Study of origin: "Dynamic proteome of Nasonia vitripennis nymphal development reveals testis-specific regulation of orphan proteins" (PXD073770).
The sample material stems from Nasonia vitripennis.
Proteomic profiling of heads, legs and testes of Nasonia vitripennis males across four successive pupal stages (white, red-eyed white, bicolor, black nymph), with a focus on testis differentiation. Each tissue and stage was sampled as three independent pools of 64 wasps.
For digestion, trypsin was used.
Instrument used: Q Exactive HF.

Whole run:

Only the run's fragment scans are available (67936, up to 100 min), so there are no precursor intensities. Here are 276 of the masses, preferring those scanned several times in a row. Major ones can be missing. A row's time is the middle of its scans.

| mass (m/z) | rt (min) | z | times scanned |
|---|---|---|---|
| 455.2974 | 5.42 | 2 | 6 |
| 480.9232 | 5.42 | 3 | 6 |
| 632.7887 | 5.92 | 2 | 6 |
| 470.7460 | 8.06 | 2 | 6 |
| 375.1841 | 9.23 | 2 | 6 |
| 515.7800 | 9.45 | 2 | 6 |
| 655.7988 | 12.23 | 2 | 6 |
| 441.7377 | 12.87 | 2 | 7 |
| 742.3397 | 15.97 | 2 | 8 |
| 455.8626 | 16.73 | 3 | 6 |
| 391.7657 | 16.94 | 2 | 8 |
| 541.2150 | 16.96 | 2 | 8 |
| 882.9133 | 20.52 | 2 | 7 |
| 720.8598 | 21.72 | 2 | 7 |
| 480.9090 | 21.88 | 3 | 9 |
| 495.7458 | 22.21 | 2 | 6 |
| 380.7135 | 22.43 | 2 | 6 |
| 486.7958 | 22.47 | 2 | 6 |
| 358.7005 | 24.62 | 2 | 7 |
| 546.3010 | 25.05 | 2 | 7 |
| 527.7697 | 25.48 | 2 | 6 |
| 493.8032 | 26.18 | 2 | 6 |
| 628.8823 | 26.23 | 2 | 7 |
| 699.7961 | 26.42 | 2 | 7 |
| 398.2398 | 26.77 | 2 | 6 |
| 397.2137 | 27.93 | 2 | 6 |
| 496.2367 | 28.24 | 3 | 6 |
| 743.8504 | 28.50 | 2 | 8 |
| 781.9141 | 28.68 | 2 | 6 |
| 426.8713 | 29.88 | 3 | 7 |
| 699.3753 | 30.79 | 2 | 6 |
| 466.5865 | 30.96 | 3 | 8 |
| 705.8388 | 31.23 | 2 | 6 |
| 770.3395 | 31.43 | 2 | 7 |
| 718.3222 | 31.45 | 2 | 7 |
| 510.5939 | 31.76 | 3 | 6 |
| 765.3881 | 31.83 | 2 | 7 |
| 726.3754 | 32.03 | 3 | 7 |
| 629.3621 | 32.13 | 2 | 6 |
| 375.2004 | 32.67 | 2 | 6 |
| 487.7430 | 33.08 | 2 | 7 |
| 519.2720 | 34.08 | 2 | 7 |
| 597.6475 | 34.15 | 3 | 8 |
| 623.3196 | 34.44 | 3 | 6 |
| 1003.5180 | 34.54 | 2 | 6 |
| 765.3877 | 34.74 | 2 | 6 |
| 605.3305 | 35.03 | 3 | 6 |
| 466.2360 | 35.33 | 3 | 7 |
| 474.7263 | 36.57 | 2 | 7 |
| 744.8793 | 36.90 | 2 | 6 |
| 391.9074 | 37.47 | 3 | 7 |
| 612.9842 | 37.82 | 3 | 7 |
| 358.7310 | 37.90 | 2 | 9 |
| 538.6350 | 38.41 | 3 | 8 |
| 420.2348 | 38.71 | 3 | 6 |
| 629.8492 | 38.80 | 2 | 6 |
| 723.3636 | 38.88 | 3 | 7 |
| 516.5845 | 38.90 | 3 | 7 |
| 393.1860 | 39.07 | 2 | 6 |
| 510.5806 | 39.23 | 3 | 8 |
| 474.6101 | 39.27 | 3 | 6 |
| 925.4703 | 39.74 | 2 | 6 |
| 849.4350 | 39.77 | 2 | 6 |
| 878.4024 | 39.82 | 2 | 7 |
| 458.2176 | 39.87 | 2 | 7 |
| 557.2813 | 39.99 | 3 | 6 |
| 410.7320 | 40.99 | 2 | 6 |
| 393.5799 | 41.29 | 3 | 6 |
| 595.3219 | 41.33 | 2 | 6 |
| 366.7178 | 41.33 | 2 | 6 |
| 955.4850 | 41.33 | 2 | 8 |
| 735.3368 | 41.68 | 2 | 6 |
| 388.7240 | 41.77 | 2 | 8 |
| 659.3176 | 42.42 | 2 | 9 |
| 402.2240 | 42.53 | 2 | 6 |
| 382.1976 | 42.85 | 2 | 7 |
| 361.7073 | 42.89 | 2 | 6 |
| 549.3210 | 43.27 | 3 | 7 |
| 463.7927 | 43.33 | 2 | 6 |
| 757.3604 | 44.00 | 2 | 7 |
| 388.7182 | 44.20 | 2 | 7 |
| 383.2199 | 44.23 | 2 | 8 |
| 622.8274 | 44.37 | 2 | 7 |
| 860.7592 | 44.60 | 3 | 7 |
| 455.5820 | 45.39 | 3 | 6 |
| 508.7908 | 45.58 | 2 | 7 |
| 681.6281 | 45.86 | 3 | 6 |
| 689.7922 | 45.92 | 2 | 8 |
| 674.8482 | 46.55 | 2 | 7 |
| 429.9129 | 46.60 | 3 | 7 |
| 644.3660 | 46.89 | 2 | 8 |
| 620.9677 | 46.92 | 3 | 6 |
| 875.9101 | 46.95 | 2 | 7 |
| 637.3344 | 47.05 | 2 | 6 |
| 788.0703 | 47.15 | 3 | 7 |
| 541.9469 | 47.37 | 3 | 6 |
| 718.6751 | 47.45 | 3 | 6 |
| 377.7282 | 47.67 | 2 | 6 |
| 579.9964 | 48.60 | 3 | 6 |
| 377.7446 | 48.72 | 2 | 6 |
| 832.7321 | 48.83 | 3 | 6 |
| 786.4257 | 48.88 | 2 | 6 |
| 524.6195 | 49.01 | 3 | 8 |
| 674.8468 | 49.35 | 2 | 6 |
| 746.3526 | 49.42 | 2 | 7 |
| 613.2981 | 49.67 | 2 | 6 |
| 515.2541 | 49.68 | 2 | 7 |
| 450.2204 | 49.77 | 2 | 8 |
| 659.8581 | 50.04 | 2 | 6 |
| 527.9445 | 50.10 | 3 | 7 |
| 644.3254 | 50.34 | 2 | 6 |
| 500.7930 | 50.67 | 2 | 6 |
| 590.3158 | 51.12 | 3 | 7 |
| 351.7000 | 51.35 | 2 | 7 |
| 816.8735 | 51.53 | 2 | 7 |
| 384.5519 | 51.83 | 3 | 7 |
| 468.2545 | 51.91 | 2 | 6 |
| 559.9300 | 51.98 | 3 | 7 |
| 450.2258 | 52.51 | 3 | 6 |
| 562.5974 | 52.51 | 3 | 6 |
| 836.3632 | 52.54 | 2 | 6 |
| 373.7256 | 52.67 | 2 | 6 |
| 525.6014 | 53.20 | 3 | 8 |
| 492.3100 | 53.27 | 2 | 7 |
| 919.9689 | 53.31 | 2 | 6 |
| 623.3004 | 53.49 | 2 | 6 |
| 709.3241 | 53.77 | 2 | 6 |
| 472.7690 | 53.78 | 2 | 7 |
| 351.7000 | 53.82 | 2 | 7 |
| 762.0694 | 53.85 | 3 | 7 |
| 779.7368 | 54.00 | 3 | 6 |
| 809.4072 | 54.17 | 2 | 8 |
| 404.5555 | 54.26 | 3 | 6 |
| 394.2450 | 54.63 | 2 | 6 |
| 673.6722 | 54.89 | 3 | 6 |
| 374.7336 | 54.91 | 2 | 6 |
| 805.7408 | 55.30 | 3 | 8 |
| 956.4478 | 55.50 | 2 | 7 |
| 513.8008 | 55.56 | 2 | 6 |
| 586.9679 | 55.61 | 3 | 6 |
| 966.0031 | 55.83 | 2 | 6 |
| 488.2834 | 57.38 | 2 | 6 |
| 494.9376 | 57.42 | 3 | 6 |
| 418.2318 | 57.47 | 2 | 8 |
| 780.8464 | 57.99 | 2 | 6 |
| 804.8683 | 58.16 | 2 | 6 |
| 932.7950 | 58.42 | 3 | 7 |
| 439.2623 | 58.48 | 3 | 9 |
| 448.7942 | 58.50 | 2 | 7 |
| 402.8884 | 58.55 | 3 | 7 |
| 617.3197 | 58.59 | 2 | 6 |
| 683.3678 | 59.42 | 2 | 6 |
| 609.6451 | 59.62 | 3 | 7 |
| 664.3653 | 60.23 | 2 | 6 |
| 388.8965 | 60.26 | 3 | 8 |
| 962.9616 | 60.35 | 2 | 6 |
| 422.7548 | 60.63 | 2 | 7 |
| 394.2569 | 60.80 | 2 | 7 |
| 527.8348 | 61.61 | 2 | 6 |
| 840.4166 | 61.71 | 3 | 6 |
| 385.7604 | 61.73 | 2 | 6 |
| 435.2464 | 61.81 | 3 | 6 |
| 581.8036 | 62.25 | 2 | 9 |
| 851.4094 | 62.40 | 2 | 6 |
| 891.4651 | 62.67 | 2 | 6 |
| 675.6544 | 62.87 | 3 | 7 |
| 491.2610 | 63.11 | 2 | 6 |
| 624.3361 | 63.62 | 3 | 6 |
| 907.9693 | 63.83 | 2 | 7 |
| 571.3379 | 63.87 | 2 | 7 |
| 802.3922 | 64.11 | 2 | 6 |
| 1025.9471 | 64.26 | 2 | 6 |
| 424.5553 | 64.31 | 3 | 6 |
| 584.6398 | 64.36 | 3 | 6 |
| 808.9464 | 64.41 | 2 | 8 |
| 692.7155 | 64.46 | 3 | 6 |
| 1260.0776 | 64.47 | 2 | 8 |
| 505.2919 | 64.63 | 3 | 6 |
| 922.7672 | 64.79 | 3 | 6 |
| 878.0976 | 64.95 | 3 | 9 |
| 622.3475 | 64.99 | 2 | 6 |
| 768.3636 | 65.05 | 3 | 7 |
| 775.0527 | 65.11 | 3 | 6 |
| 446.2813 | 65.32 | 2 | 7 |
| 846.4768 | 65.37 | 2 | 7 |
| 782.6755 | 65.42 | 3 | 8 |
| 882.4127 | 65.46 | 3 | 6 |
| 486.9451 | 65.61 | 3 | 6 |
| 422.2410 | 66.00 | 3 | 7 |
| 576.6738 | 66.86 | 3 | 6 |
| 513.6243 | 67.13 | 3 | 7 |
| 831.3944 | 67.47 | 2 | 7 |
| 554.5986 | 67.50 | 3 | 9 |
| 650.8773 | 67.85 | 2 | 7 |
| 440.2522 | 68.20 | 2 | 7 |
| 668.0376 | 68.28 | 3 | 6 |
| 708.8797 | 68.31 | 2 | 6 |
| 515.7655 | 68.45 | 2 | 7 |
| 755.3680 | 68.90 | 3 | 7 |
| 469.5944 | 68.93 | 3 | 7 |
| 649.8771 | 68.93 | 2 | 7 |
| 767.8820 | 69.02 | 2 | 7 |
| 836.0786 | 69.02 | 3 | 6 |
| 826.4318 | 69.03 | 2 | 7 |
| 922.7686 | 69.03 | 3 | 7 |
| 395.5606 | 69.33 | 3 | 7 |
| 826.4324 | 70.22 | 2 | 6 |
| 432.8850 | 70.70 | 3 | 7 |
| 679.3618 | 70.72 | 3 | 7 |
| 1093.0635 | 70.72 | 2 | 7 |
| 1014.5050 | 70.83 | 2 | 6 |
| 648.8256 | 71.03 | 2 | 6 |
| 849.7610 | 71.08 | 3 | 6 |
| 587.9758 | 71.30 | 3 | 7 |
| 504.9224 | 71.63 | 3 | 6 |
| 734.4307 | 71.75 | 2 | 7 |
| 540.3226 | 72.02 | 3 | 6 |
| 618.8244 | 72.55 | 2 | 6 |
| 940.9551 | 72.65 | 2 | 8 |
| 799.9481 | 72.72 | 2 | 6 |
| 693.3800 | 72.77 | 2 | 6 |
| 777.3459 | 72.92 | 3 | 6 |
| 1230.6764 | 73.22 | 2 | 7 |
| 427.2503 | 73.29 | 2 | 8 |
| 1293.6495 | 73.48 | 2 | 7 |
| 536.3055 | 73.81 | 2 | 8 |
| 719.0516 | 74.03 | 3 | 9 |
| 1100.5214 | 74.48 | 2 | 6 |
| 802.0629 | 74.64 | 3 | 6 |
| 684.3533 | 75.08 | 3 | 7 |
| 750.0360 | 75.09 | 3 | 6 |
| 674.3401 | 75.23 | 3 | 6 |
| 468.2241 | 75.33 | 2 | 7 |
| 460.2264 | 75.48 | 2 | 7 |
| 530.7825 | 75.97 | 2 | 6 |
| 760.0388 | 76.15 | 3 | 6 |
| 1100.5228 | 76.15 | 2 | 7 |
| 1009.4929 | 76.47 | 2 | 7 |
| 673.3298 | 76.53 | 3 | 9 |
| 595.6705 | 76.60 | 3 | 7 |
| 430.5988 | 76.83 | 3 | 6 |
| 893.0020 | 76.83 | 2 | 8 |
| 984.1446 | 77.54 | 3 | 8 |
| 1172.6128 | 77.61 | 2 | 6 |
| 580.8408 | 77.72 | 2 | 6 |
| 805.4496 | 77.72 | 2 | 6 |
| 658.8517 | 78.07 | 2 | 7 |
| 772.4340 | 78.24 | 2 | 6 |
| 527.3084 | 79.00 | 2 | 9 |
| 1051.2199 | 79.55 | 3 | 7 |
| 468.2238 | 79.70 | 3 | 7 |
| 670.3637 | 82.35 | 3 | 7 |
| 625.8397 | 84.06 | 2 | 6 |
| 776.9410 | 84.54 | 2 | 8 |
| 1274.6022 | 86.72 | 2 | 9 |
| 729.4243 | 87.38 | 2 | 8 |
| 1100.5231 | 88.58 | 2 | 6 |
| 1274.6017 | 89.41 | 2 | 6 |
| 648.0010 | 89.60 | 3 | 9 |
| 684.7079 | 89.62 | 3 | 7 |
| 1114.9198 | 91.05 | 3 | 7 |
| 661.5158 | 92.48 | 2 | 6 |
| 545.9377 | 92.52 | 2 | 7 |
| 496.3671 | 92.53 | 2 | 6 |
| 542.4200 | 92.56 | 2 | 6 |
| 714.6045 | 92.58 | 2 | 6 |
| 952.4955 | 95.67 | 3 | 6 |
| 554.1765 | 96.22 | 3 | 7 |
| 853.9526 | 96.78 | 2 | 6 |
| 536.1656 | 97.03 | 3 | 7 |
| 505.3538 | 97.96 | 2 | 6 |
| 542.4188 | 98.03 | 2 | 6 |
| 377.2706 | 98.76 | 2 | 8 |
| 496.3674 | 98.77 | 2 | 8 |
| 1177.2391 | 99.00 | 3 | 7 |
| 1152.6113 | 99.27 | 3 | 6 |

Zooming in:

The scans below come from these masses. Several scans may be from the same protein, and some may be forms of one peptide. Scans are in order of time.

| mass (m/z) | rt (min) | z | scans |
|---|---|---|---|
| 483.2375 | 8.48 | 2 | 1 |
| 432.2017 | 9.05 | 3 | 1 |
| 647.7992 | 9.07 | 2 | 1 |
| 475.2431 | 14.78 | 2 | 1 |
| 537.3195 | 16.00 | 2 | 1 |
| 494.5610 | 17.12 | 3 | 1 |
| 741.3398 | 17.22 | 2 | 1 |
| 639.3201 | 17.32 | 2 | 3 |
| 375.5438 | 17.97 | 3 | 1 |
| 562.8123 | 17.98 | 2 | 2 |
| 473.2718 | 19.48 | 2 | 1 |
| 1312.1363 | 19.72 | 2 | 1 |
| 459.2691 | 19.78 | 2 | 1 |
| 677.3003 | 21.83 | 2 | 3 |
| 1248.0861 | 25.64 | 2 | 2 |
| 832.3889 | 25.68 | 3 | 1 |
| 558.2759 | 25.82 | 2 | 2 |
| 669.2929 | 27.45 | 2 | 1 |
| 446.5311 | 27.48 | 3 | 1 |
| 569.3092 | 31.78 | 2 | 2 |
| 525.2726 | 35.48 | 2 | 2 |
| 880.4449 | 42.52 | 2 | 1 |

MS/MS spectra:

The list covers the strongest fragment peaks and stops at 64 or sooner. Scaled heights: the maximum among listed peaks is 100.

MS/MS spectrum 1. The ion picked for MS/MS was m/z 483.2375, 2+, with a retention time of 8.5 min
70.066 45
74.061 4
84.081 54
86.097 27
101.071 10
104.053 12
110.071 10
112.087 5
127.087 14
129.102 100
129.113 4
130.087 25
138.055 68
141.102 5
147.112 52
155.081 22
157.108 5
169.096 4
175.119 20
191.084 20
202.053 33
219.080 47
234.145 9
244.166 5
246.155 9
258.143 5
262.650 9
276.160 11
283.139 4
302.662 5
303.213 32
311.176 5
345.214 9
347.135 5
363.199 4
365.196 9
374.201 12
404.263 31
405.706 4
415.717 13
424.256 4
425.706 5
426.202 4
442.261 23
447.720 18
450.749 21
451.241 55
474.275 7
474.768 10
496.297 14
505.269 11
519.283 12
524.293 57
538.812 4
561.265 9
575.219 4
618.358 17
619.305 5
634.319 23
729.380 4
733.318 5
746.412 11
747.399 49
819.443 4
Leading candidate: AM(+15.99)LDDTRK (confidence 99%)
Peak assignments: 147.112 (y1), 303.213 (y2), 404.263 (y3), 519.283 (y4), 634.319 (y5), 747.399 (y6), 374.201 (y6²⁺), 447.720 (y7²⁺), 219.080 (b2), 129.102 (y1-H2O), 130.087 (y1-NH3), 729.380 (y6-H2O), 365.196 (y6-H2O²⁺), 155.081 (b2-CH4SO), 191.084 (a2), 451.241 (precursor-CH4SO²⁺), 74.061 (Imm-T), 84.081 (Imm-K-NH3), 86.097 (Imm-L/I), 104.053 (Imm-M), 112.087 (Imm-R-NH3), 129.113 (Imm-R)
Probable co-eluting peptide: M(+15.99)AQLSDKR (2+, m/z 482.75): 175.119 (y1), 347.135 (b3), 505.269 (y4), 618.358 (y5), 746.412 (y6)

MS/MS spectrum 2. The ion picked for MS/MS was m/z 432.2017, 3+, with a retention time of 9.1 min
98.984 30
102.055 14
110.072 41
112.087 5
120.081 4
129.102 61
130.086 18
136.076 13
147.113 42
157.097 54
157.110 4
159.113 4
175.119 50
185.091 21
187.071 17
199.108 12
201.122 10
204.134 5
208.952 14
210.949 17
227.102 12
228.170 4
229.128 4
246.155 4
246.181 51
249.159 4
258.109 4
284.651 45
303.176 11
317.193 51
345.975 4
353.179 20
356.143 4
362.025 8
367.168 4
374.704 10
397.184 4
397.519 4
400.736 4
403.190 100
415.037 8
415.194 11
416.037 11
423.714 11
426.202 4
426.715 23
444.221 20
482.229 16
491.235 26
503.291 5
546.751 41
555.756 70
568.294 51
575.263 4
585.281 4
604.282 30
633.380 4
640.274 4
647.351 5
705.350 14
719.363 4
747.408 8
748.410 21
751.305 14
Leading candidate: SPEEFHHQQR (confidence 99%)
Peak assignments: 175.119 (y1), 303.176 (y2), 568.294 (y4), 284.651 (y4²⁺), 705.350 (y5), 353.179 (y5²⁺), 426.715 (y6²⁺), 491.235 (y7²⁺), 555.756 (y8²⁺), 604.282 (y9²⁺), 403.190 (y9³⁺), 185.091 (b2), 157.110 (y1-H2O), 482.229 (y7-H2O²⁺), 546.751 (y8-H2O²⁺), 157.097 (a2), 426.202 (precursor-H2O³⁺), 199.108 (internal PE-CO), 227.102 (internal PE), 356.143 (internal PEE), 640.274 (internal PEEFH), 102.055 (Imm-E), 110.072 (Imm-H), 112.087 (Imm-R-NH3), 120.081 (Imm-F)

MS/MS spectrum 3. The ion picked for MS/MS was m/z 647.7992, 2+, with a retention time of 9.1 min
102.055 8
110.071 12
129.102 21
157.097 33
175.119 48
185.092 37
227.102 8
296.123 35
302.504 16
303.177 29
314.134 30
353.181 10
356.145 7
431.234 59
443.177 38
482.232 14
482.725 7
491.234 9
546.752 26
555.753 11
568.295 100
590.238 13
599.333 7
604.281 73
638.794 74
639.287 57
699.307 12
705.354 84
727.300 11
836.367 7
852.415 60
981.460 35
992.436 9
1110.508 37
The same neutral mass as scan 2, at another charge and at about the same time. Shared peaks include scan 2's y1, y2, y4, y5, y5²⁺, y7²⁺, y8²⁺ and y9²⁺.
Leading candidate: SPEEFHHQQR (confidence 99%)
Peak assignments: 175.119 (y1), 303.177 (y2), 431.234 (y3), 568.295 (y4), 705.354 (y5), 353.181 (y5²⁺), 852.415 (y6), 981.460 (y7), 491.234 (y7²⁺), 1110.508 (y8), 555.753 (y8²⁺), 604.281 (y9²⁺), 185.092 (b2), 314.134 (b3), 443.177 (b4), 590.238 (b5), 727.300 (b6), 992.436 (b8), 482.232 (y7-H2O²⁺), 482.725 (y7-NH3²⁺), 546.752 (y8-H2O²⁺), 296.123 (b3-H2O), 157.097 (a2), 699.307 (a6), 638.794 (precursor-H2O²⁺), 639.287 (precursor-NH3²⁺), 227.102 (internal PE), 356.145 (internal PEE), 102.055 (Imm-E), 110.071 (Imm-H)

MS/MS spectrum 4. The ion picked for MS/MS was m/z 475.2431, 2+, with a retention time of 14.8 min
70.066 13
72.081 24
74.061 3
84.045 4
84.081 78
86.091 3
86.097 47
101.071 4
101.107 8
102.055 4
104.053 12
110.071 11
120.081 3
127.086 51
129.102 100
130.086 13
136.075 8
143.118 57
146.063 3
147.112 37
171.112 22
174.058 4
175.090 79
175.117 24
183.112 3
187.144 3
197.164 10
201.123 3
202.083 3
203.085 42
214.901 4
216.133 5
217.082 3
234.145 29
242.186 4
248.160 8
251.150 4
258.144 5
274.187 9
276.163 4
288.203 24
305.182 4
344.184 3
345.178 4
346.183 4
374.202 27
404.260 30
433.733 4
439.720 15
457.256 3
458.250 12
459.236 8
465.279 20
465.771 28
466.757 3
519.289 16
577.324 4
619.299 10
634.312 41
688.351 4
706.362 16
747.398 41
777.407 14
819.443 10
Compared with scan 1, this peptide measures about 15.99 Da lighter. Recurring here: that scan's y1, y3, y4, y5, y6 and y6²⁺. Moved by the same mass, divided by the ion's charge: that scan's b2 to 203.085, y7²⁺ to 439.720.
Leading candidate: AMLDDTRK (confidence 98%)
Peak assignments: 147.112 (y1), 404.260 (y3), 519.289 (y4), 634.312 (y5), 747.398 (y6), 374.202 (y6²⁺), 439.720 (y7²⁺), 203.085 (b2), 129.102 (y1-H2O), 130.086 (y1-NH3), 175.090 (a2), 74.061 (Imm-T), 84.081 (Imm-K-NH3), 86.097 (Imm-L/I), 101.107 (Imm-K), 104.053 (Imm-M)

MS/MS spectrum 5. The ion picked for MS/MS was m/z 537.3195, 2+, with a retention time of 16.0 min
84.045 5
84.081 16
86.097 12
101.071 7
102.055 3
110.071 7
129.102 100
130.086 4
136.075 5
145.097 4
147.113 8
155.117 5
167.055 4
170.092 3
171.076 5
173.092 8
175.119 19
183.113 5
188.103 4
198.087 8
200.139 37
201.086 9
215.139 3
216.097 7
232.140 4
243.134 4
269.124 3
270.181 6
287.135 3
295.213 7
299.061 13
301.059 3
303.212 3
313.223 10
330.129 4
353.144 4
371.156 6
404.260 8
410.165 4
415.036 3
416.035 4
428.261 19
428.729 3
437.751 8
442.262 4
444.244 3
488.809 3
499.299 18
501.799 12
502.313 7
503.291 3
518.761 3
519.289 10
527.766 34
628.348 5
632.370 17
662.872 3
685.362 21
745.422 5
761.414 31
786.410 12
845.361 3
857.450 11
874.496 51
Leading candidate: AKLEIDTKR (confidence 99%)
Peak assignments: 175.119 (y1), 303.212 (y2), 404.260 (y3), 519.289 (y4), 632.370 (y5), 761.414 (y6), 874.496 (y7), 437.751 (y7²⁺), 501.799 (y8²⁺), 200.139 (b2), 313.223 (b3), 442.262 (b4), 183.113 (b2-NH3), 295.213 (b3-H2O), 84.045 (Imm-E-H2O), 84.081 (Imm-K-NH3), 86.097 (Imm-L/I), 102.055 (Imm-E)

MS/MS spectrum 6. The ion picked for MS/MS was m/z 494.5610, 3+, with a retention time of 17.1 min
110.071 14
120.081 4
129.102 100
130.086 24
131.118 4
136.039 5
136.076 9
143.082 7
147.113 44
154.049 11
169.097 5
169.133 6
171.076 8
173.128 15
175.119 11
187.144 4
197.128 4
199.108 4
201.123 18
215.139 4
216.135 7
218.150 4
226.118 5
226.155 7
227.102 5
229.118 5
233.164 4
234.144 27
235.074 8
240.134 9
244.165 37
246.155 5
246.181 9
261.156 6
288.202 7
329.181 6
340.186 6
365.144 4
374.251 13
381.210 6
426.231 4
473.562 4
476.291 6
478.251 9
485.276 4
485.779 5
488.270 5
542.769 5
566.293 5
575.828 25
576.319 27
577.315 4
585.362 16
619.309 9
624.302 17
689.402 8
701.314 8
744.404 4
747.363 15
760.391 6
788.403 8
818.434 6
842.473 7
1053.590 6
Leading candidate: SM(+15.99)YEHELSDARK (confidence 99%)
Peak assignments: 147.113 (y1), 374.251 (y3), 818.434 (y7), 478.251 (y8²⁺), 542.769 (y9²⁺), 624.302 (y10²⁺), 235.074 (b2), 129.102 (y1-H2O), 130.086 (y1-NH3), 171.076 (b2-CH4SO), 110.071 (Imm-H), 136.076 (Imm-Y)
Probable co-eluting peptide: KEAPPNEKPEIVK (3+, m/z 493.61): 246.181 (y2), 329.181 (b3), 426.231 (b4), 585.362 (y5), 1053.590 (y9)

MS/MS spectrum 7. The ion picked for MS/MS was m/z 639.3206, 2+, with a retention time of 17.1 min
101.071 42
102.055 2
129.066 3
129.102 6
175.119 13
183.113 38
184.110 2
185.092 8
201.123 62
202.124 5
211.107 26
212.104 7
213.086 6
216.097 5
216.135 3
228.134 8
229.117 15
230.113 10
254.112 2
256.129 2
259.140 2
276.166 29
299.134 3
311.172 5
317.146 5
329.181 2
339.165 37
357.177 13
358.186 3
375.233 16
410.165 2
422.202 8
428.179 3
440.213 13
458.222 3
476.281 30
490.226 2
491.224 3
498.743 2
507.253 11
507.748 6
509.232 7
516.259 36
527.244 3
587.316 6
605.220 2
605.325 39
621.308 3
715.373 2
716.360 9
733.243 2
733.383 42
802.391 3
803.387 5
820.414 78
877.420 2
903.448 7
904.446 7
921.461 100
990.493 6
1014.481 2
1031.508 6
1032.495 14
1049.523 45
Leading candidate: EVQTSQETVTR (confidence 99%)
Peak assignments: 175.119 (y1), 276.166 (y2), 375.233 (y3), 476.281 (y4), 605.325 (y5), 733.383 (y6), 820.414 (y7), 921.461 (y8), 1049.523 (y9), 229.117 (b2), 357.177 (b3), 458.222 (b4), 259.140 (y2-NH3), 587.316 (y5-H2O), 715.373 (y6-H2O), 716.360 (y6-NH3), 358.186 (y6-H2O²⁺), 803.387 (y7-NH3), 903.448 (y8-H2O), 1031.508 (y9-H2O), 1032.495 (y9-NH3), 516.259 (y9-H2O²⁺), 211.107 (b2-H2O), 339.165 (b3-H2O), 440.213 (b4-H2O), 527.244 (b5-H2O), 102.055 (a1), 201.123 (a2), 329.181 (a3), 212.104 (internal QT-H2O), 216.097 (internal SQ), 228.134 (internal VQ), 230.113 (internal QT), 299.134 (internal QTS-H2O), 317.146 (internal QTS), 101.071 (Imm-Q), 904.446 (y8-H2O M+1)

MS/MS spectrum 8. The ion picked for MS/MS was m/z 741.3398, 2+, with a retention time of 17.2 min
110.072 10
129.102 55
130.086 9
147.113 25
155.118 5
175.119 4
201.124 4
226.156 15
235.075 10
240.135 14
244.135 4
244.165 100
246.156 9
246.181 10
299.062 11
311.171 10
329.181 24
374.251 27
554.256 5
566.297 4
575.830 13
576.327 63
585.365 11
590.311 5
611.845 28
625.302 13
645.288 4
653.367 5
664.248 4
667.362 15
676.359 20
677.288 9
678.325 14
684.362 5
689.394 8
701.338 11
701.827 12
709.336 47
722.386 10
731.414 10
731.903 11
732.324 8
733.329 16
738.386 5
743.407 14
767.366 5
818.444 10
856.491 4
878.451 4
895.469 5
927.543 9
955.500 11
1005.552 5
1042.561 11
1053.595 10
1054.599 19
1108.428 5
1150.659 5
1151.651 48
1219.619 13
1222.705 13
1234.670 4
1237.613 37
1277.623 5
The same neutral mass as scan 6, in a different charge state and at about the same time. The peaks in common include that scan's b2, y1, y3 and y7.
Leading candidate: SM(+15.99)YEHELSDARK (confidence 90%)
Peak assignments: 147.113 (y1), 374.251 (y3), 689.394 (y6), 818.444 (y7), 955.500 (y8), 235.075 (b2), 664.248 (b5), 1108.428 (b9), 129.102 (y1-H2O), 130.086 (y1-NH3), 709.336 (precursor-CH4SO²⁺), 732.324 (precursor-H2O²⁺), 110.072 (Imm-H)

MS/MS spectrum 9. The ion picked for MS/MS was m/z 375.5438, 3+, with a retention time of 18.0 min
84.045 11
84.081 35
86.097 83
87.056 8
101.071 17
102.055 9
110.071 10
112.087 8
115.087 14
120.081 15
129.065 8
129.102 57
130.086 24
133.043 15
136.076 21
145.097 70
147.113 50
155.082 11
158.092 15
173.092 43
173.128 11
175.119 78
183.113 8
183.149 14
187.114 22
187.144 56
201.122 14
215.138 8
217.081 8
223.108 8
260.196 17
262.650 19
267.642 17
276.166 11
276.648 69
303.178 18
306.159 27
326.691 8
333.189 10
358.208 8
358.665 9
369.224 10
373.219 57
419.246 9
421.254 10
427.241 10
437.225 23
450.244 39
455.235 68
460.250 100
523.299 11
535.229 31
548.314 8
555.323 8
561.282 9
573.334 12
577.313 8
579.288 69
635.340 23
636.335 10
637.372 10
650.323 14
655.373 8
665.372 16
Leading candidate: GRPGSPLSPTR (confidence 99%)
Peak assignments: 175.119 (y1), 276.166 (y2), 373.219 (y3), 187.114 (y3²⁺), 460.250 (y4), 573.334 (y5), 455.235 (b5), 276.648 (b6²⁺), 665.372 (b7), 333.189 (b7²⁺), 158.092 (y1-NH3), 555.323 (y5-H2O), 326.691 (y6-H2O²⁺), 437.225 (b5-H2O), 267.642 (b6-H2O²⁺), 427.241 (a5), 86.097 (Imm-L/I), 112.087 (Imm-R-NH3)

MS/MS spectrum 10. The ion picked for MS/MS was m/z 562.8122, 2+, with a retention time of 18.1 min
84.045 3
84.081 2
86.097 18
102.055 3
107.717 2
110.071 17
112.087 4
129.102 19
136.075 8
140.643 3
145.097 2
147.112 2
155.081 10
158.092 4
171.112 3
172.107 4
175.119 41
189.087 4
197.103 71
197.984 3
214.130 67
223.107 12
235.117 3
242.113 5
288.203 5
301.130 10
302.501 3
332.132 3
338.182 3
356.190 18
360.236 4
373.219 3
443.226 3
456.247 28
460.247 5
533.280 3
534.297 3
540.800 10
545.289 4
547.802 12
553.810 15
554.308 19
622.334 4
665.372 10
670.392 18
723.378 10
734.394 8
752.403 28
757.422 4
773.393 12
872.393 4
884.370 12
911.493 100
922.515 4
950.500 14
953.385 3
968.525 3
The same neutral mass as scan 9, in a different charge state and at about the same time. Recurring here: that scan's b7, y1, y3 and y4.
Leading candidate: GRPGSPLSPTR (confidence 99%)
Peak assignments: 175.119 (y1), 373.219 (y3), 460.247 (y4), 670.392 (y6), 757.422 (y7), 911.493 (y9), 456.247 (y9²⁺), 534.297 (y10²⁺), 214.130 (b2), 665.372 (b7), 752.403 (b8), 950.500 (b10), 158.092 (y1-NH3), 356.190 (y3-NH3), 443.226 (y4-NH3), 197.103 (b2-NH3), 734.394 (b8-H2O), 922.515 (a10), 553.810 (precursor-H2O²⁺), 155.081 (internal PG), 242.113 (internal PGS), 86.097 (Imm-L/I), 112.087 (Imm-R-NH3), 554.308 (precursor-H2O²⁺ M+1)

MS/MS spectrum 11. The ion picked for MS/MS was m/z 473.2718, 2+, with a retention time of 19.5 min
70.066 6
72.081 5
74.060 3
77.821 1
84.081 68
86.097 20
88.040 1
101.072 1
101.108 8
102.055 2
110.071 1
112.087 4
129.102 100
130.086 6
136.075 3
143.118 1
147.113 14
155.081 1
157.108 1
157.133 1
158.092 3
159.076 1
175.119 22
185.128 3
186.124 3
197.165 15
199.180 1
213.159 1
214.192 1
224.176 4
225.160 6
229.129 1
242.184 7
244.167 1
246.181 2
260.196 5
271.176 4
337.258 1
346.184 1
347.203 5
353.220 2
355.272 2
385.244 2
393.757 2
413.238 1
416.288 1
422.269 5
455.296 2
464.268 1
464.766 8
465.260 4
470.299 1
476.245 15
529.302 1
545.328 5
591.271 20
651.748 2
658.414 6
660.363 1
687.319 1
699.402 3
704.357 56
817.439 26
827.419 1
Leading candidate: KLLDETAR (confidence 99%)
Peak assignments: 175.119 (y1), 347.203 (y3), 476.245 (y4), 591.271 (y5), 704.357 (y6), 817.439 (y7), 242.184 (b2), 355.272 (b3), 470.299 (b4), 157.108 (y1-H2O), 158.092 (y1-NH3), 229.129 (y2-NH3), 224.176 (b2-H2O), 225.160 (b2-NH3), 337.258 (b3-H2O), 101.108 (a1), 214.192 (a2), 464.268 (precursor-H2O²⁺), 74.060 (Imm-T), 84.081 (Imm-K-NH3), 86.097 (Imm-L/I), 88.040 (Imm-D), 102.055 (Imm-E), 112.087 (Imm-R-NH3)

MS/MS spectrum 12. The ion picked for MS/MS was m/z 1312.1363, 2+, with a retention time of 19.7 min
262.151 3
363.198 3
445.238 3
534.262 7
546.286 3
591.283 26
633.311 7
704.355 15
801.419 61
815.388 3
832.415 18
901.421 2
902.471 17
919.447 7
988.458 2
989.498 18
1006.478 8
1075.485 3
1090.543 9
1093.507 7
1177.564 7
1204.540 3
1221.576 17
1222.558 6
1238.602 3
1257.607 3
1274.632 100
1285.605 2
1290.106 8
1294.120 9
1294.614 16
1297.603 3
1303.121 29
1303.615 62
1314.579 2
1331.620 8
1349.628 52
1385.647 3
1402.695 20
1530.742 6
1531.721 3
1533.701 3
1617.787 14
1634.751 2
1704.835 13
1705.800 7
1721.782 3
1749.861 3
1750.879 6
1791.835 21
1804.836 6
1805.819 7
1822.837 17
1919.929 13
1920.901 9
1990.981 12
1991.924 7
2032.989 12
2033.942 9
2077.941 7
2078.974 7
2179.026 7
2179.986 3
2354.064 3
Leading candidate: KAASSTSAQSSSQQPSTSTPIGGNTSR (confidence 99%)
Peak assignments: 262.151 (y2), 363.198 (y3), 534.262 (y5), 591.283 (y6), 801.419 (y8), 902.471 (y9), 989.498 (y10), 1090.543 (y11), 1177.564 (y12), 1274.632 (y13), 1402.695 (y14), 1530.742 (y15), 1617.787 (y16), 1704.835 (y17), 1791.835 (y18), 1990.981 (y20), 2077.941 (y21), 2179.026 (y22), 445.238 (b5), 546.286 (b6), 633.311 (b7), 704.355 (b8), 832.415 (b9), 919.447 (b10), 1006.478 (b11), 1093.507 (b12), 1221.576 (b13), 1349.628 (b14), 1533.701 (b16), 1634.751 (b17), 1721.782 (b18), 1822.837 (b19), 1919.929 (b20), 2032.989 (b21), 1257.607 (y13-NH3), 1385.647 (y14-NH3), 815.388 (b9-NH3), 901.421 (b10-H2O), 988.458 (b11-H2O), 1075.485 (b12-H2O), 1204.540 (b13-NH3), 1331.620 (b14-H2O), 1804.836 (b19-H2O), 1805.819 (b19-NH3), 1303.121 (precursor-H2O²⁺), 1303.615 (precursor-NH3²⁺)

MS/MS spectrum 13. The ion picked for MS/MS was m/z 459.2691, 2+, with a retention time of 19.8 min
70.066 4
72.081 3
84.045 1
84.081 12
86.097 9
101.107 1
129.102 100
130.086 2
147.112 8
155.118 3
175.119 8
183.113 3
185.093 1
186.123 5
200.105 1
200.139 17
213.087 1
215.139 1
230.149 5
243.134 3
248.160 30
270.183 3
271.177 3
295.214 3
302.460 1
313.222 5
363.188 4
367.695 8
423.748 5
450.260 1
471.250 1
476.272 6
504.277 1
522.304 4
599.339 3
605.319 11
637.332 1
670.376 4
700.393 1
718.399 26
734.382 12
Against scan 5, the neutral mass is about 156.10 Da lighter. Shared peaks include that scan's b2 and b3. Moved by the same mass: that scan's y2 to 147.112 (y1 here), y3 to 248.160 (y2 here), y4 to 363.188 (y3 here), y5 to 476.272 (y4 here), y6 to 605.319 (y5 here).
Leading candidate: AKLEIDTK (confidence 99%)
Peak assignments: 147.112 (y1), 248.160 (y2), 363.188 (y3), 476.272 (y4), 605.319 (y5), 718.399 (y6), 423.748 (y7²⁺), 200.139 (b2), 313.222 (b3), 670.376 (b6), 129.102 (y1-H2O), 130.086 (y1-NH3), 230.149 (y2-H2O), 700.393 (y6-H2O), 183.113 (b2-NH3), 295.214 (b3-H2O), 450.260 (precursor-H2O²⁺), 215.139 (internal LE-CO), 243.134 (internal LE), 84.045 (Imm-E-H2O), 84.081 (Imm-K-NH3), 86.097 (Imm-L/I), 101.107 (Imm-K)

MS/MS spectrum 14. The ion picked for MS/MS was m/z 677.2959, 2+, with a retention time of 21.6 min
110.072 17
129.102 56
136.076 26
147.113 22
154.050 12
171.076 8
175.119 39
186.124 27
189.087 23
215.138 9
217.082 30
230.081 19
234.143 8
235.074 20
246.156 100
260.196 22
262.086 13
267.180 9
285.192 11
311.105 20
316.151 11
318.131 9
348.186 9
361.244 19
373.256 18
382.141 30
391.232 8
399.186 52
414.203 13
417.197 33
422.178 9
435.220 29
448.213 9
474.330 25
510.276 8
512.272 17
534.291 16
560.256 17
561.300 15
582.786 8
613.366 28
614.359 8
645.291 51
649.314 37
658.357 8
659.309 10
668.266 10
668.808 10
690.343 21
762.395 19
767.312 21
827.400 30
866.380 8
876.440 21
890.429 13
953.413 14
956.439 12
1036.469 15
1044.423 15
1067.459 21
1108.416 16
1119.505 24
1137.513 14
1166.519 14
Relative to scan 6, this peptide measures about 128.08 Da lighter. Shared peaks include scan 6's b2. Shifted by that mass, divided by the ion's charge: scan 6's y7 to 690.343 (y6 here), y8²⁺ to 414.203 (y7²⁺ here), y10²⁺ to 560.256 (y9²⁺ here).
Leading candidate: SM(+15.99)YEHELSDAR (confidence 90%)
Peak assignments: 175.119 (y1), 246.156 (y2), 448.213 (y4), 561.300 (y5), 690.343 (y6), 827.400 (y7), 414.203 (y7²⁺), 956.439 (y8), 1119.505 (y9), 560.256 (y9²⁺), 235.074 (b2), 1108.416 (b9), 171.076 (b2-CH4SO), 1044.423 (b9-CH4SO), 645.291 (precursor-CH4SO²⁺), 316.151 (internal LSD), 110.072 (Imm-H), 136.076 (Imm-Y)
Probable co-eluting peptide: SETC(+57.02)NIDVSNSK (2+, m/z 677.30): 147.113 (y1), 217.082 (b2), 234.143 (y2), 318.131 (b3), 348.186 (y3), 435.220 (y4), 534.291 (y5), 649.314 (y6), 762.395 (y7), 876.440 (y8), 1036.469 (y9), 1137.513 (y10)

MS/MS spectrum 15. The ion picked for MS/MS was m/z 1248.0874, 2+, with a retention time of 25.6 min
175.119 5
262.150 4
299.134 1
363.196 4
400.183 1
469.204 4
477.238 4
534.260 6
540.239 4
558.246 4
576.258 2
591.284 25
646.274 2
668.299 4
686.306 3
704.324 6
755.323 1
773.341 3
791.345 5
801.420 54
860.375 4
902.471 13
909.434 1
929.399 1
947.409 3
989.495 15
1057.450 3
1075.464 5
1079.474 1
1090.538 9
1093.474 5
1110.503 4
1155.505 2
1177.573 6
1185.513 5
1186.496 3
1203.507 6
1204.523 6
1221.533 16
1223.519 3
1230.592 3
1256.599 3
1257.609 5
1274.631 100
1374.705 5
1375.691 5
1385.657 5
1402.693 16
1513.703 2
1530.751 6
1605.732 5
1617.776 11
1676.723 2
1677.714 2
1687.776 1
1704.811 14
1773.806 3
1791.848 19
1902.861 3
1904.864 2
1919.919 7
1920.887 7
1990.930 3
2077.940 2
Relative to scan 12, the neutral mass is about 128.10 Da lighter. Recurring here: that scan's y12, y13, y14, y15, y16, y17, y18 and y21. Moved by the same mass: scan 12's b8 to 576.258 (b7 here), b9 to 704.324 (b8 here), b10 to 791.345 (b9 here), b13 to 1093.474 (b12 here), b14 to 1221.533 (b13 here).
Leading candidate: AASSTSAQSSSQQPSTSTPIGGNTSR (confidence 99%)
Peak assignments: 175.119 (y1), 262.150 (y2), 363.196 (y3), 477.238 (y4), 534.260 (y5), 591.284 (y6), 801.420 (y8), 902.471 (y9), 989.495 (y10), 1090.538 (y11), 1177.573 (y12), 1274.631 (y13), 1402.693 (y14), 1530.751 (y15), 1617.776 (y16), 1704.811 (y17), 1791.848 (y18), 1919.919 (y19), 1990.930 (y20), 2077.940 (y21), 576.258 (b7), 704.324 (b8), 791.345 (b9), 1093.474 (b12), 1221.533 (b13), 1904.864 (b20), 1256.599 (y13-H2O), 1257.609 (y13-NH3), 1385.657 (y14-NH3), 1513.703 (y15-NH3), 1687.776 (y17-NH3), 1902.861 (y19-NH3), 299.134 (b4-H2O), 400.183 (b5-H2O), 558.246 (b7-H2O), 686.306 (b8-H2O), 773.341 (b9-H2O), 860.375 (b10-H2O), 947.409 (b11-H2O), 1075.464 (b12-H2O), 1203.507 (b13-H2O), 1204.523 (b13-NH3), 1676.723 (b18-H2O), 1677.714 (b18-NH3), 1773.806 (b19-H2O)

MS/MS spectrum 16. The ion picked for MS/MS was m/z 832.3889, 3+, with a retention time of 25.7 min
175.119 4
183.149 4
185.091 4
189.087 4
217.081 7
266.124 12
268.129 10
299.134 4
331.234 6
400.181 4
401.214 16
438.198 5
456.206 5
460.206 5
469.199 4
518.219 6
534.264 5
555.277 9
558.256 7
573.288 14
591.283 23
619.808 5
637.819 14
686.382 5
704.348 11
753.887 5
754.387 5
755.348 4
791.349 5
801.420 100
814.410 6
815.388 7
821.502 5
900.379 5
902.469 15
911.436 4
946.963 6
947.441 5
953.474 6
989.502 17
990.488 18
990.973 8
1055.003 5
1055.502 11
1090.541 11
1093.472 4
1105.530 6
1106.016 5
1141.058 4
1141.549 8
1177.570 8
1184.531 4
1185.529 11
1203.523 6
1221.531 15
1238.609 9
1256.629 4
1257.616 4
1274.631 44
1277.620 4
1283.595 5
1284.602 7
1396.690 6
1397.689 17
The same neutral mass as scan 15, at another charge and at about the same time. Shared peaks include scan 15's y5, y6, y8, y9, y10, y11, y12 and y13.
Leading candidate: AASSTSAQSSSQQPSTSTPIGGNTSR (confidence 90%)
Peak assignments: 175.119 (y1), 534.264 (y5), 591.283 (y6), 801.420 (y8), 401.214 (y8²⁺), 902.469 (y9), 989.502 (y10), 1090.541 (y11), 1177.570 (y12), 1274.631 (y13), 637.819 (y13²⁺), 791.349 (b9), 1093.472 (b12), 1221.531 (b13), 1256.629 (y13-H2O), 1257.616 (y13-NH3), 299.134 (b4-H2O), 400.181 (b5-H2O), 558.256 (b7-H2O), 1203.523 (b13-H2O), 185.091 (internal PS), 189.087 (internal ST)

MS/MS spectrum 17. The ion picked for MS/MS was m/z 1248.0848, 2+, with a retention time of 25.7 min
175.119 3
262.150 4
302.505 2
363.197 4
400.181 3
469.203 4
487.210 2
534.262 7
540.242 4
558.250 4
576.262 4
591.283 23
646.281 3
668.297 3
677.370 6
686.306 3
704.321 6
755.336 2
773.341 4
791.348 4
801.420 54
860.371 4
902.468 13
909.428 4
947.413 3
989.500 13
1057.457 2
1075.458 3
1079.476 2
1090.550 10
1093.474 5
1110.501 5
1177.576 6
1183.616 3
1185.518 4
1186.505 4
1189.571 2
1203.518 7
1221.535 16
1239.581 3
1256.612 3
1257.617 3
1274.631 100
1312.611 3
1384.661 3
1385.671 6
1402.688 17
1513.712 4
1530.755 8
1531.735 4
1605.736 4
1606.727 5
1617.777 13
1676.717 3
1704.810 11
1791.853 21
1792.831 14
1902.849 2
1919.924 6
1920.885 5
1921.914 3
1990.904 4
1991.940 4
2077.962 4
Same precursor as scan 15 and at about the same time. The peaks in common include that scan's y13, y14, y15, y16, y17, y18, y19 and y21.
Leading candidate: AASSTSAQSSSQQPSTSTPIGGNTSR (confidence 99%)
Peak assignments: 175.119 (y1), 262.150 (y2), 363.197 (y3), 534.262 (y5), 591.283 (y6), 801.420 (y8), 902.468 (y9), 989.500 (y10), 1090.550 (y11), 1177.576 (y12), 1274.631 (y13), 1402.688 (y14), 1530.755 (y15), 1617.777 (y16), 1704.810 (y17), 1791.853 (y18), 1919.924 (y19), 2077.962 (y21), 576.262 (b7), 704.321 (b8), 791.348 (b9), 1093.474 (b12), 1221.535 (b13), 1256.612 (y13-H2O), 1257.617 (y13-NH3), 1385.671 (y14-NH3), 1513.712 (y15-NH3), 400.181 (b5-H2O), 487.210 (b6-H2O), 558.250 (b7-H2O), 686.306 (b8-H2O), 773.341 (b9-H2O), 860.371 (b10-H2O), 947.413 (b11-H2O), 1075.458 (b12-H2O), 1203.518 (b13-H2O), 1676.717 (b18-H2O), 1239.581 (precursor-NH3²⁺)

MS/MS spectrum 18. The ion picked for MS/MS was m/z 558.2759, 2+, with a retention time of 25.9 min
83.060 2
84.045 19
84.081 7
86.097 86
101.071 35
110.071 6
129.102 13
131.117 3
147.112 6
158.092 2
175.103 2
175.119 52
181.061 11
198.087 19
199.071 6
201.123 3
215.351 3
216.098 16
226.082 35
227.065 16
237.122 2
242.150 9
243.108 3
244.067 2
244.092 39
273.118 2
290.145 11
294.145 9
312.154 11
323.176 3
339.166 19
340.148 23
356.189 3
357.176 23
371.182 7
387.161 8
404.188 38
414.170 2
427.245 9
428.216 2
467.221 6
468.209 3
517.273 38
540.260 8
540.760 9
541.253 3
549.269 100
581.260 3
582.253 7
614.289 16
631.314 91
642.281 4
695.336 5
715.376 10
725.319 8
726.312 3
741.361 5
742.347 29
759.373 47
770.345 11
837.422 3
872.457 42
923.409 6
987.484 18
Leading candidate: QDLQNLNDR (confidence 99%)
Peak assignments: 175.119 (y1), 290.145 (y2), 404.188 (y3), 517.273 (y4), 631.314 (y5), 759.373 (y6), 872.457 (y7), 987.484 (y8), 244.092 (b2), 357.176 (b3), 158.092 (y1-NH3), 273.118 (y2-NH3), 387.161 (y3-NH3), 614.289 (y5-NH3), 741.361 (y6-H2O), 742.347 (y6-NH3), 371.182 (y6-H2O²⁺), 428.216 (y7-NH3²⁺), 226.082 (b2-H2O), 227.065 (b2-NH3), 339.166 (b3-H2O), 340.148 (b3-NH3), 467.221 (b4-H2O), 468.209 (b4-NH3), 582.253 (b5-NH3), 695.336 (b6-NH3), 101.071 (a1), 216.098 (a2), 549.269 (precursor-H2O²⁺), 242.150 (internal LQ), 243.108 (internal QN), 84.045 (Imm-Q-NH3), 86.097 (Imm-L/I)

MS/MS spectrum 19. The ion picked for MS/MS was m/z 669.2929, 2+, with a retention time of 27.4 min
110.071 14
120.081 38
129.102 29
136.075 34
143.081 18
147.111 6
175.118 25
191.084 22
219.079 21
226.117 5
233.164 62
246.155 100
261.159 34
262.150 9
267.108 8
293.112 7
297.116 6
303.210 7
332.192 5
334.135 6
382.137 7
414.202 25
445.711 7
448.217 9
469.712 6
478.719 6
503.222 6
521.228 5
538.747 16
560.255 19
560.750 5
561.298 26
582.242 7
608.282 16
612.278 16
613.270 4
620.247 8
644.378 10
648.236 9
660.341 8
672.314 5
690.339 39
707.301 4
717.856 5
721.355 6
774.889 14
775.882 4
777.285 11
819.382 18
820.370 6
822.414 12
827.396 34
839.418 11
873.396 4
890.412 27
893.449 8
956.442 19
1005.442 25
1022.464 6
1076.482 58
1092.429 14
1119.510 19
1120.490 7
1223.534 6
Compared with scan 14, this peptide measures about 16.01 Da lighter. Shared peaks include that scan's y4, y5, y6, y7, y7²⁺, y8, y9 and y9²⁺. Moved by the same mass: that scan's b9 to 1092.429.
Leading candidate: SMYEHELSDAR (confidence 99%)
Peak assignments: 175.118 (y1), 246.155 (y2), 448.217 (y4), 561.298 (y5), 690.339 (y6), 827.396 (y7), 414.202 (y7²⁺), 956.442 (y8), 478.719 (y8²⁺), 1119.510 (y9), 560.255 (y9²⁺), 219.079 (b2), 648.236 (b5), 777.285 (b6), 1092.429 (b9), 582.242 (b10²⁺), 191.084 (a2), 620.247 (a5), 267.108 (internal EH), 293.112 (internal YE), 110.071 (Imm-H), 136.075 (Imm-Y)

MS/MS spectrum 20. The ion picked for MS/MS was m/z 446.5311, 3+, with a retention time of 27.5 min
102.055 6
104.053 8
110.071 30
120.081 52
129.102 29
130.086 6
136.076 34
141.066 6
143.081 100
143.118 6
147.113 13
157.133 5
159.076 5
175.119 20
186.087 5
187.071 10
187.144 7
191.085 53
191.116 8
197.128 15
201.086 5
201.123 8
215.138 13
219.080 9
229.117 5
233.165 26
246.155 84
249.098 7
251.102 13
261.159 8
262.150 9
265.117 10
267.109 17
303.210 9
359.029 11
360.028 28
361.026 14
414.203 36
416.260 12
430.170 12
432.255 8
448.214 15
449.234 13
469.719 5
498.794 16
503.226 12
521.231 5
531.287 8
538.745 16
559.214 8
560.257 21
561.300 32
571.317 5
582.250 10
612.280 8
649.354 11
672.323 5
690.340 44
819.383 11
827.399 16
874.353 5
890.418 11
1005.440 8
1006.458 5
The same neutral mass as scan 19, in a different charge state and at about the same time. Recurring here: that scan's y1, y2, y4, y5, y6, y7, y7²⁺ and y9²⁺.
Leading candidate: SMYEHELSDAR (confidence 99%)
Peak assignments: 175.119 (y1), 246.155 (y2), 448.214 (y4), 561.300 (y5), 690.340 (y6), 827.399 (y7), 414.203 (y7²⁺), 560.257 (y9²⁺), 219.080 (b2), 672.323 (y6-H2O), 469.719 (y8-H2O²⁺), 191.085 (a2), 430.170 (internal YEH), 559.214 (internal YEHE), 102.055 (Imm-E), 104.053 (Imm-M), 110.071 (Imm-H), 136.076 (Imm-Y)
Probable co-eluting peptide: LFADAEEEEKR (3+, m/z 446.22): 261.159 (b2), 432.255 (y3), 819.383 (y6), 890.418 (y7), 1005.440 (y8)

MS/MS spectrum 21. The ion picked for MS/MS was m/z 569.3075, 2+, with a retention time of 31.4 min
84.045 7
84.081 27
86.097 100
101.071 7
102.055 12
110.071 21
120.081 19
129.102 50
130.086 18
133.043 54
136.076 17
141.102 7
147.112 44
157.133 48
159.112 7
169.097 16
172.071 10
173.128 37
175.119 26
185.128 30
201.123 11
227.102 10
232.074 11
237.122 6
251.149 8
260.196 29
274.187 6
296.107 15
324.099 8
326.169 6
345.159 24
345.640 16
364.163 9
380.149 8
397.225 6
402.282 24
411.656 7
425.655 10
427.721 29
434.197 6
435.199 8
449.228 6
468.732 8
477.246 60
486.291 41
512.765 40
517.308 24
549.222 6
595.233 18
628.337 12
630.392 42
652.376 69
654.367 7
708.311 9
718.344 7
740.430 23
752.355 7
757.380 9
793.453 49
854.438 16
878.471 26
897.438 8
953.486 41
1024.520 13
Leading candidate: LAC(+57.02)YIDKVR (confidence 99%)
Peak assignments: 175.119 (y1), 274.187 (y2), 402.282 (y3), 517.308 (y4), 630.392 (y5), 793.453 (y6), 953.486 (y7), 477.246 (y7²⁺), 1024.520 (y8), 512.765 (y8²⁺), 185.128 (b2), 345.159 (b3), 468.732 (y7-NH3²⁺), 157.133 (a2), 232.074 (internal AC(+57.02)), 296.107 (internal C(+57.02)Y-CO), 324.099 (internal C(+57.02)Y), 84.081 (Imm-K-NH3), 86.097 (Imm-L/I), 133.043 (Imm-C(cam)), 136.076 (Imm-Y)
Probable co-eluting peptide: HWHNDC(+57.02)FIC(+57.02)AGC(+57.02)K (3+, m/z 568.90): 147.112 (y1), 364.163 (y3), 435.199 (y4), 595.233 (y5), 708.311 (y6)

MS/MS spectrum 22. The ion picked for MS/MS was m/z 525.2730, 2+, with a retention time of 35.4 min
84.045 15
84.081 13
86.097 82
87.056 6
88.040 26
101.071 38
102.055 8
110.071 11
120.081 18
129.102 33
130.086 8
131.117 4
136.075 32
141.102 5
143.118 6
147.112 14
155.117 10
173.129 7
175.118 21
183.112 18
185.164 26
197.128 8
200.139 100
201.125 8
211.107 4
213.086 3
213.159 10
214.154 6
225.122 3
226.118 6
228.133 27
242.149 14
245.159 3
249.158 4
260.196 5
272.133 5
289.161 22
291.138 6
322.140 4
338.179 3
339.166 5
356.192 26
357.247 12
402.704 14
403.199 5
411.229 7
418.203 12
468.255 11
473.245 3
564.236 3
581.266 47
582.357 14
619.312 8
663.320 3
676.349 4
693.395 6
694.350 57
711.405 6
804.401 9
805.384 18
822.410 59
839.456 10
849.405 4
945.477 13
Leading candidate: NLQIYENR (confidence 99%)
Peak assignments: 175.118 (y1), 289.161 (y2), 418.203 (y3), 581.266 (y4), 291.138 (y4²⁺), 694.350 (y5), 822.410 (y6), 468.255 (y7²⁺), 228.133 (b2), 356.192 (b3), 272.133 (y2-NH3), 564.236 (y4-NH3), 804.401 (y6-H2O), 805.384 (y6-NH3), 402.704 (y6-H2O²⁺), 403.199 (y6-NH3²⁺), 211.107 (b2-NH3), 338.179 (b3-H2O), 339.166 (b3-NH3), 87.056 (a1), 200.139 (a2), 214.154 (internal LQ-CO), 242.149 (internal LQ), 84.045 (Imm-E-H2O), 86.097 (Imm-L/I), 101.071 (Imm-Q), 102.055 (Imm-E), 136.075 (Imm-Y)

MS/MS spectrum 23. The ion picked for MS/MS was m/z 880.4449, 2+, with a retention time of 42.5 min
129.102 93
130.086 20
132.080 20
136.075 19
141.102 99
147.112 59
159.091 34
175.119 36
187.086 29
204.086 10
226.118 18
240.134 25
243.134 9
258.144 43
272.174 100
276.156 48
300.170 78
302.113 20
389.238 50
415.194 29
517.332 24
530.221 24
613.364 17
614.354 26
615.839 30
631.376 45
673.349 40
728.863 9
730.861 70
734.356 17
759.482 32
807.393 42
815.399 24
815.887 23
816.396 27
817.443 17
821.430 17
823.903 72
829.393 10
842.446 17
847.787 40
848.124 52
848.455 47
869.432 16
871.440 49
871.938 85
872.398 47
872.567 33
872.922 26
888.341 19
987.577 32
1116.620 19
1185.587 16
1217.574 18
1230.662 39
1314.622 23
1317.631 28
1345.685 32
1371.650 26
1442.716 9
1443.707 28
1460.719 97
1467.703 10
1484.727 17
Leading candidate: LWDDNEDLKNKLEK (confidence 99%)
Peak assignments: 147.112 (y1), 276.156 (y2), 389.238 (y3), 517.332 (y4), 631.376 (y5), 759.482 (y6), 872.567 (y7), 987.577 (y8), 1116.620 (y9), 1230.662 (y10), 615.839 (y10²⁺), 1345.685 (y11), 673.349 (y11²⁺), 1460.719 (y12), 730.861 (y12²⁺), 823.903 (y13²⁺), 300.170 (b2), 415.194 (b3), 530.221 (b4), 888.341 (b7), 1371.650 (b11), 1484.727 (b12), 807.393 (b13²⁺), 129.102 (y1-H2O), 130.086 (y1-NH3), 258.144 (y2-H2O), 613.364 (y5-H2O), 614.354 (y5-NH3), 1442.716 (y12-H2O), 1443.707 (y12-NH3), 815.399 (y13-NH3²⁺), 1467.703 (b12-NH3), 734.356 (b12-NH3²⁺), 272.174 (a2), 871.440 (precursor-H2O²⁺), 871.938 (precursor-NH3²⁺), 243.134 (internal LE), 302.113 (internal WD), 159.091 (Imm-W)

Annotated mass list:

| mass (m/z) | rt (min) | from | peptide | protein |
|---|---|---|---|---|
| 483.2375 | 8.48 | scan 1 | AM(+15.99)LDDTRK | Lamin Dm0 (A0A7M7GAW3) |
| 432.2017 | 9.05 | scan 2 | SPEEFHHQQR | a variant or close relative of Lamin Dm0 (A0A7M7GAW3) |
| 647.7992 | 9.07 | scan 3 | SPEEFHHQQR | a variant or close relative of Lamin Dm0 (A0A7M7GAW3) |
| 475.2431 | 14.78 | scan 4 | AMLDDTRK | Lamin Dm0 (A0A7M7GAW3) |
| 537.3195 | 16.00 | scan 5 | AKLEIDTKR | Lamin Dm0 (A0A7M7GAW3) |
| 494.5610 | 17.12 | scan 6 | SM(+15.99)YEHELSDARK | Lamin Dm0 (A0A7M7GAW3) |
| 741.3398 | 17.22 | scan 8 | SM(+15.99)YEHELSDARK | Lamin Dm0 (A0A7M7GAW3) |
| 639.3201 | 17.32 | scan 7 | EVQTSQETVTR | Lamin Dm0 (A0A7M7GAW3) |
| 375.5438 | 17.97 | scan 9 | GRPGSPLSPTR | Lamin Dm0 (A0A7M7GAW3) |
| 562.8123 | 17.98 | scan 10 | GRPGSPLSPTR | Lamin Dm0 (A0A7M7GAW3) |
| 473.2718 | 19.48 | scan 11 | KLLDETAR | Lamin Dm0 (A0A7M7GAW3) |
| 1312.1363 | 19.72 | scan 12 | KAASSTSAQSSSQQPSTSTPIGGNTSR | Lamin Dm0 (A0A7M7GAW3) |
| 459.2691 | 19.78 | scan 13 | AKLEIDTK | Lamin Dm0 (A0A7M7GAW3) |
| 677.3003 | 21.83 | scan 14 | SM(+15.99)YEHELSDAR | Lamin Dm0 (A0A7M7GAW3) |
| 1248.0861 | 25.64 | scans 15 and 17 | AASSTSAQSSSQQPSTSTPIGGNTSR | Lamin Dm0 (A0A7M7GAW3) |
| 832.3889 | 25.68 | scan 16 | AASSTSAQSSSQQPSTSTPIGGNTSR | Lamin Dm0 (A0A7M7GAW3) |
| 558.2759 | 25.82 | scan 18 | QDLQNLNDR | Lamin Dm0 (A0A7M7GAW3) |
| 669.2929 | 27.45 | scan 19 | SMYEHELSDAR | Lamin Dm0 (A0A7M7GAW3) |
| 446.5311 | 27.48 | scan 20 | SMYEHELSDAR | Lamin Dm0 (A0A7M7GAW3) |
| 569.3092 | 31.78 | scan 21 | LAC(+57.02)YIDKVR | Lamin Dm0 (A0A7M7GAW3) |
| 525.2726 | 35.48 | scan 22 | NLQIYENR | Lamin Dm0 (A0A7M7GAW3) |
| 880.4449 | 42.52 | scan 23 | LWDDNEDLKNKLEK | Lamin Dm0 (A0A7M7GAW3) |

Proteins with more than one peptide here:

- Scans 1, 2, 3, 4, 5, 6, 7, 8, 9, 10, 11, 12, 13, 14, 15, 16, 17, 18, 19, 20, 21, 22 and 23: 15 peptides of Lamin Dm0 (100122279, A0A7M7GAW3) or of its close relatives.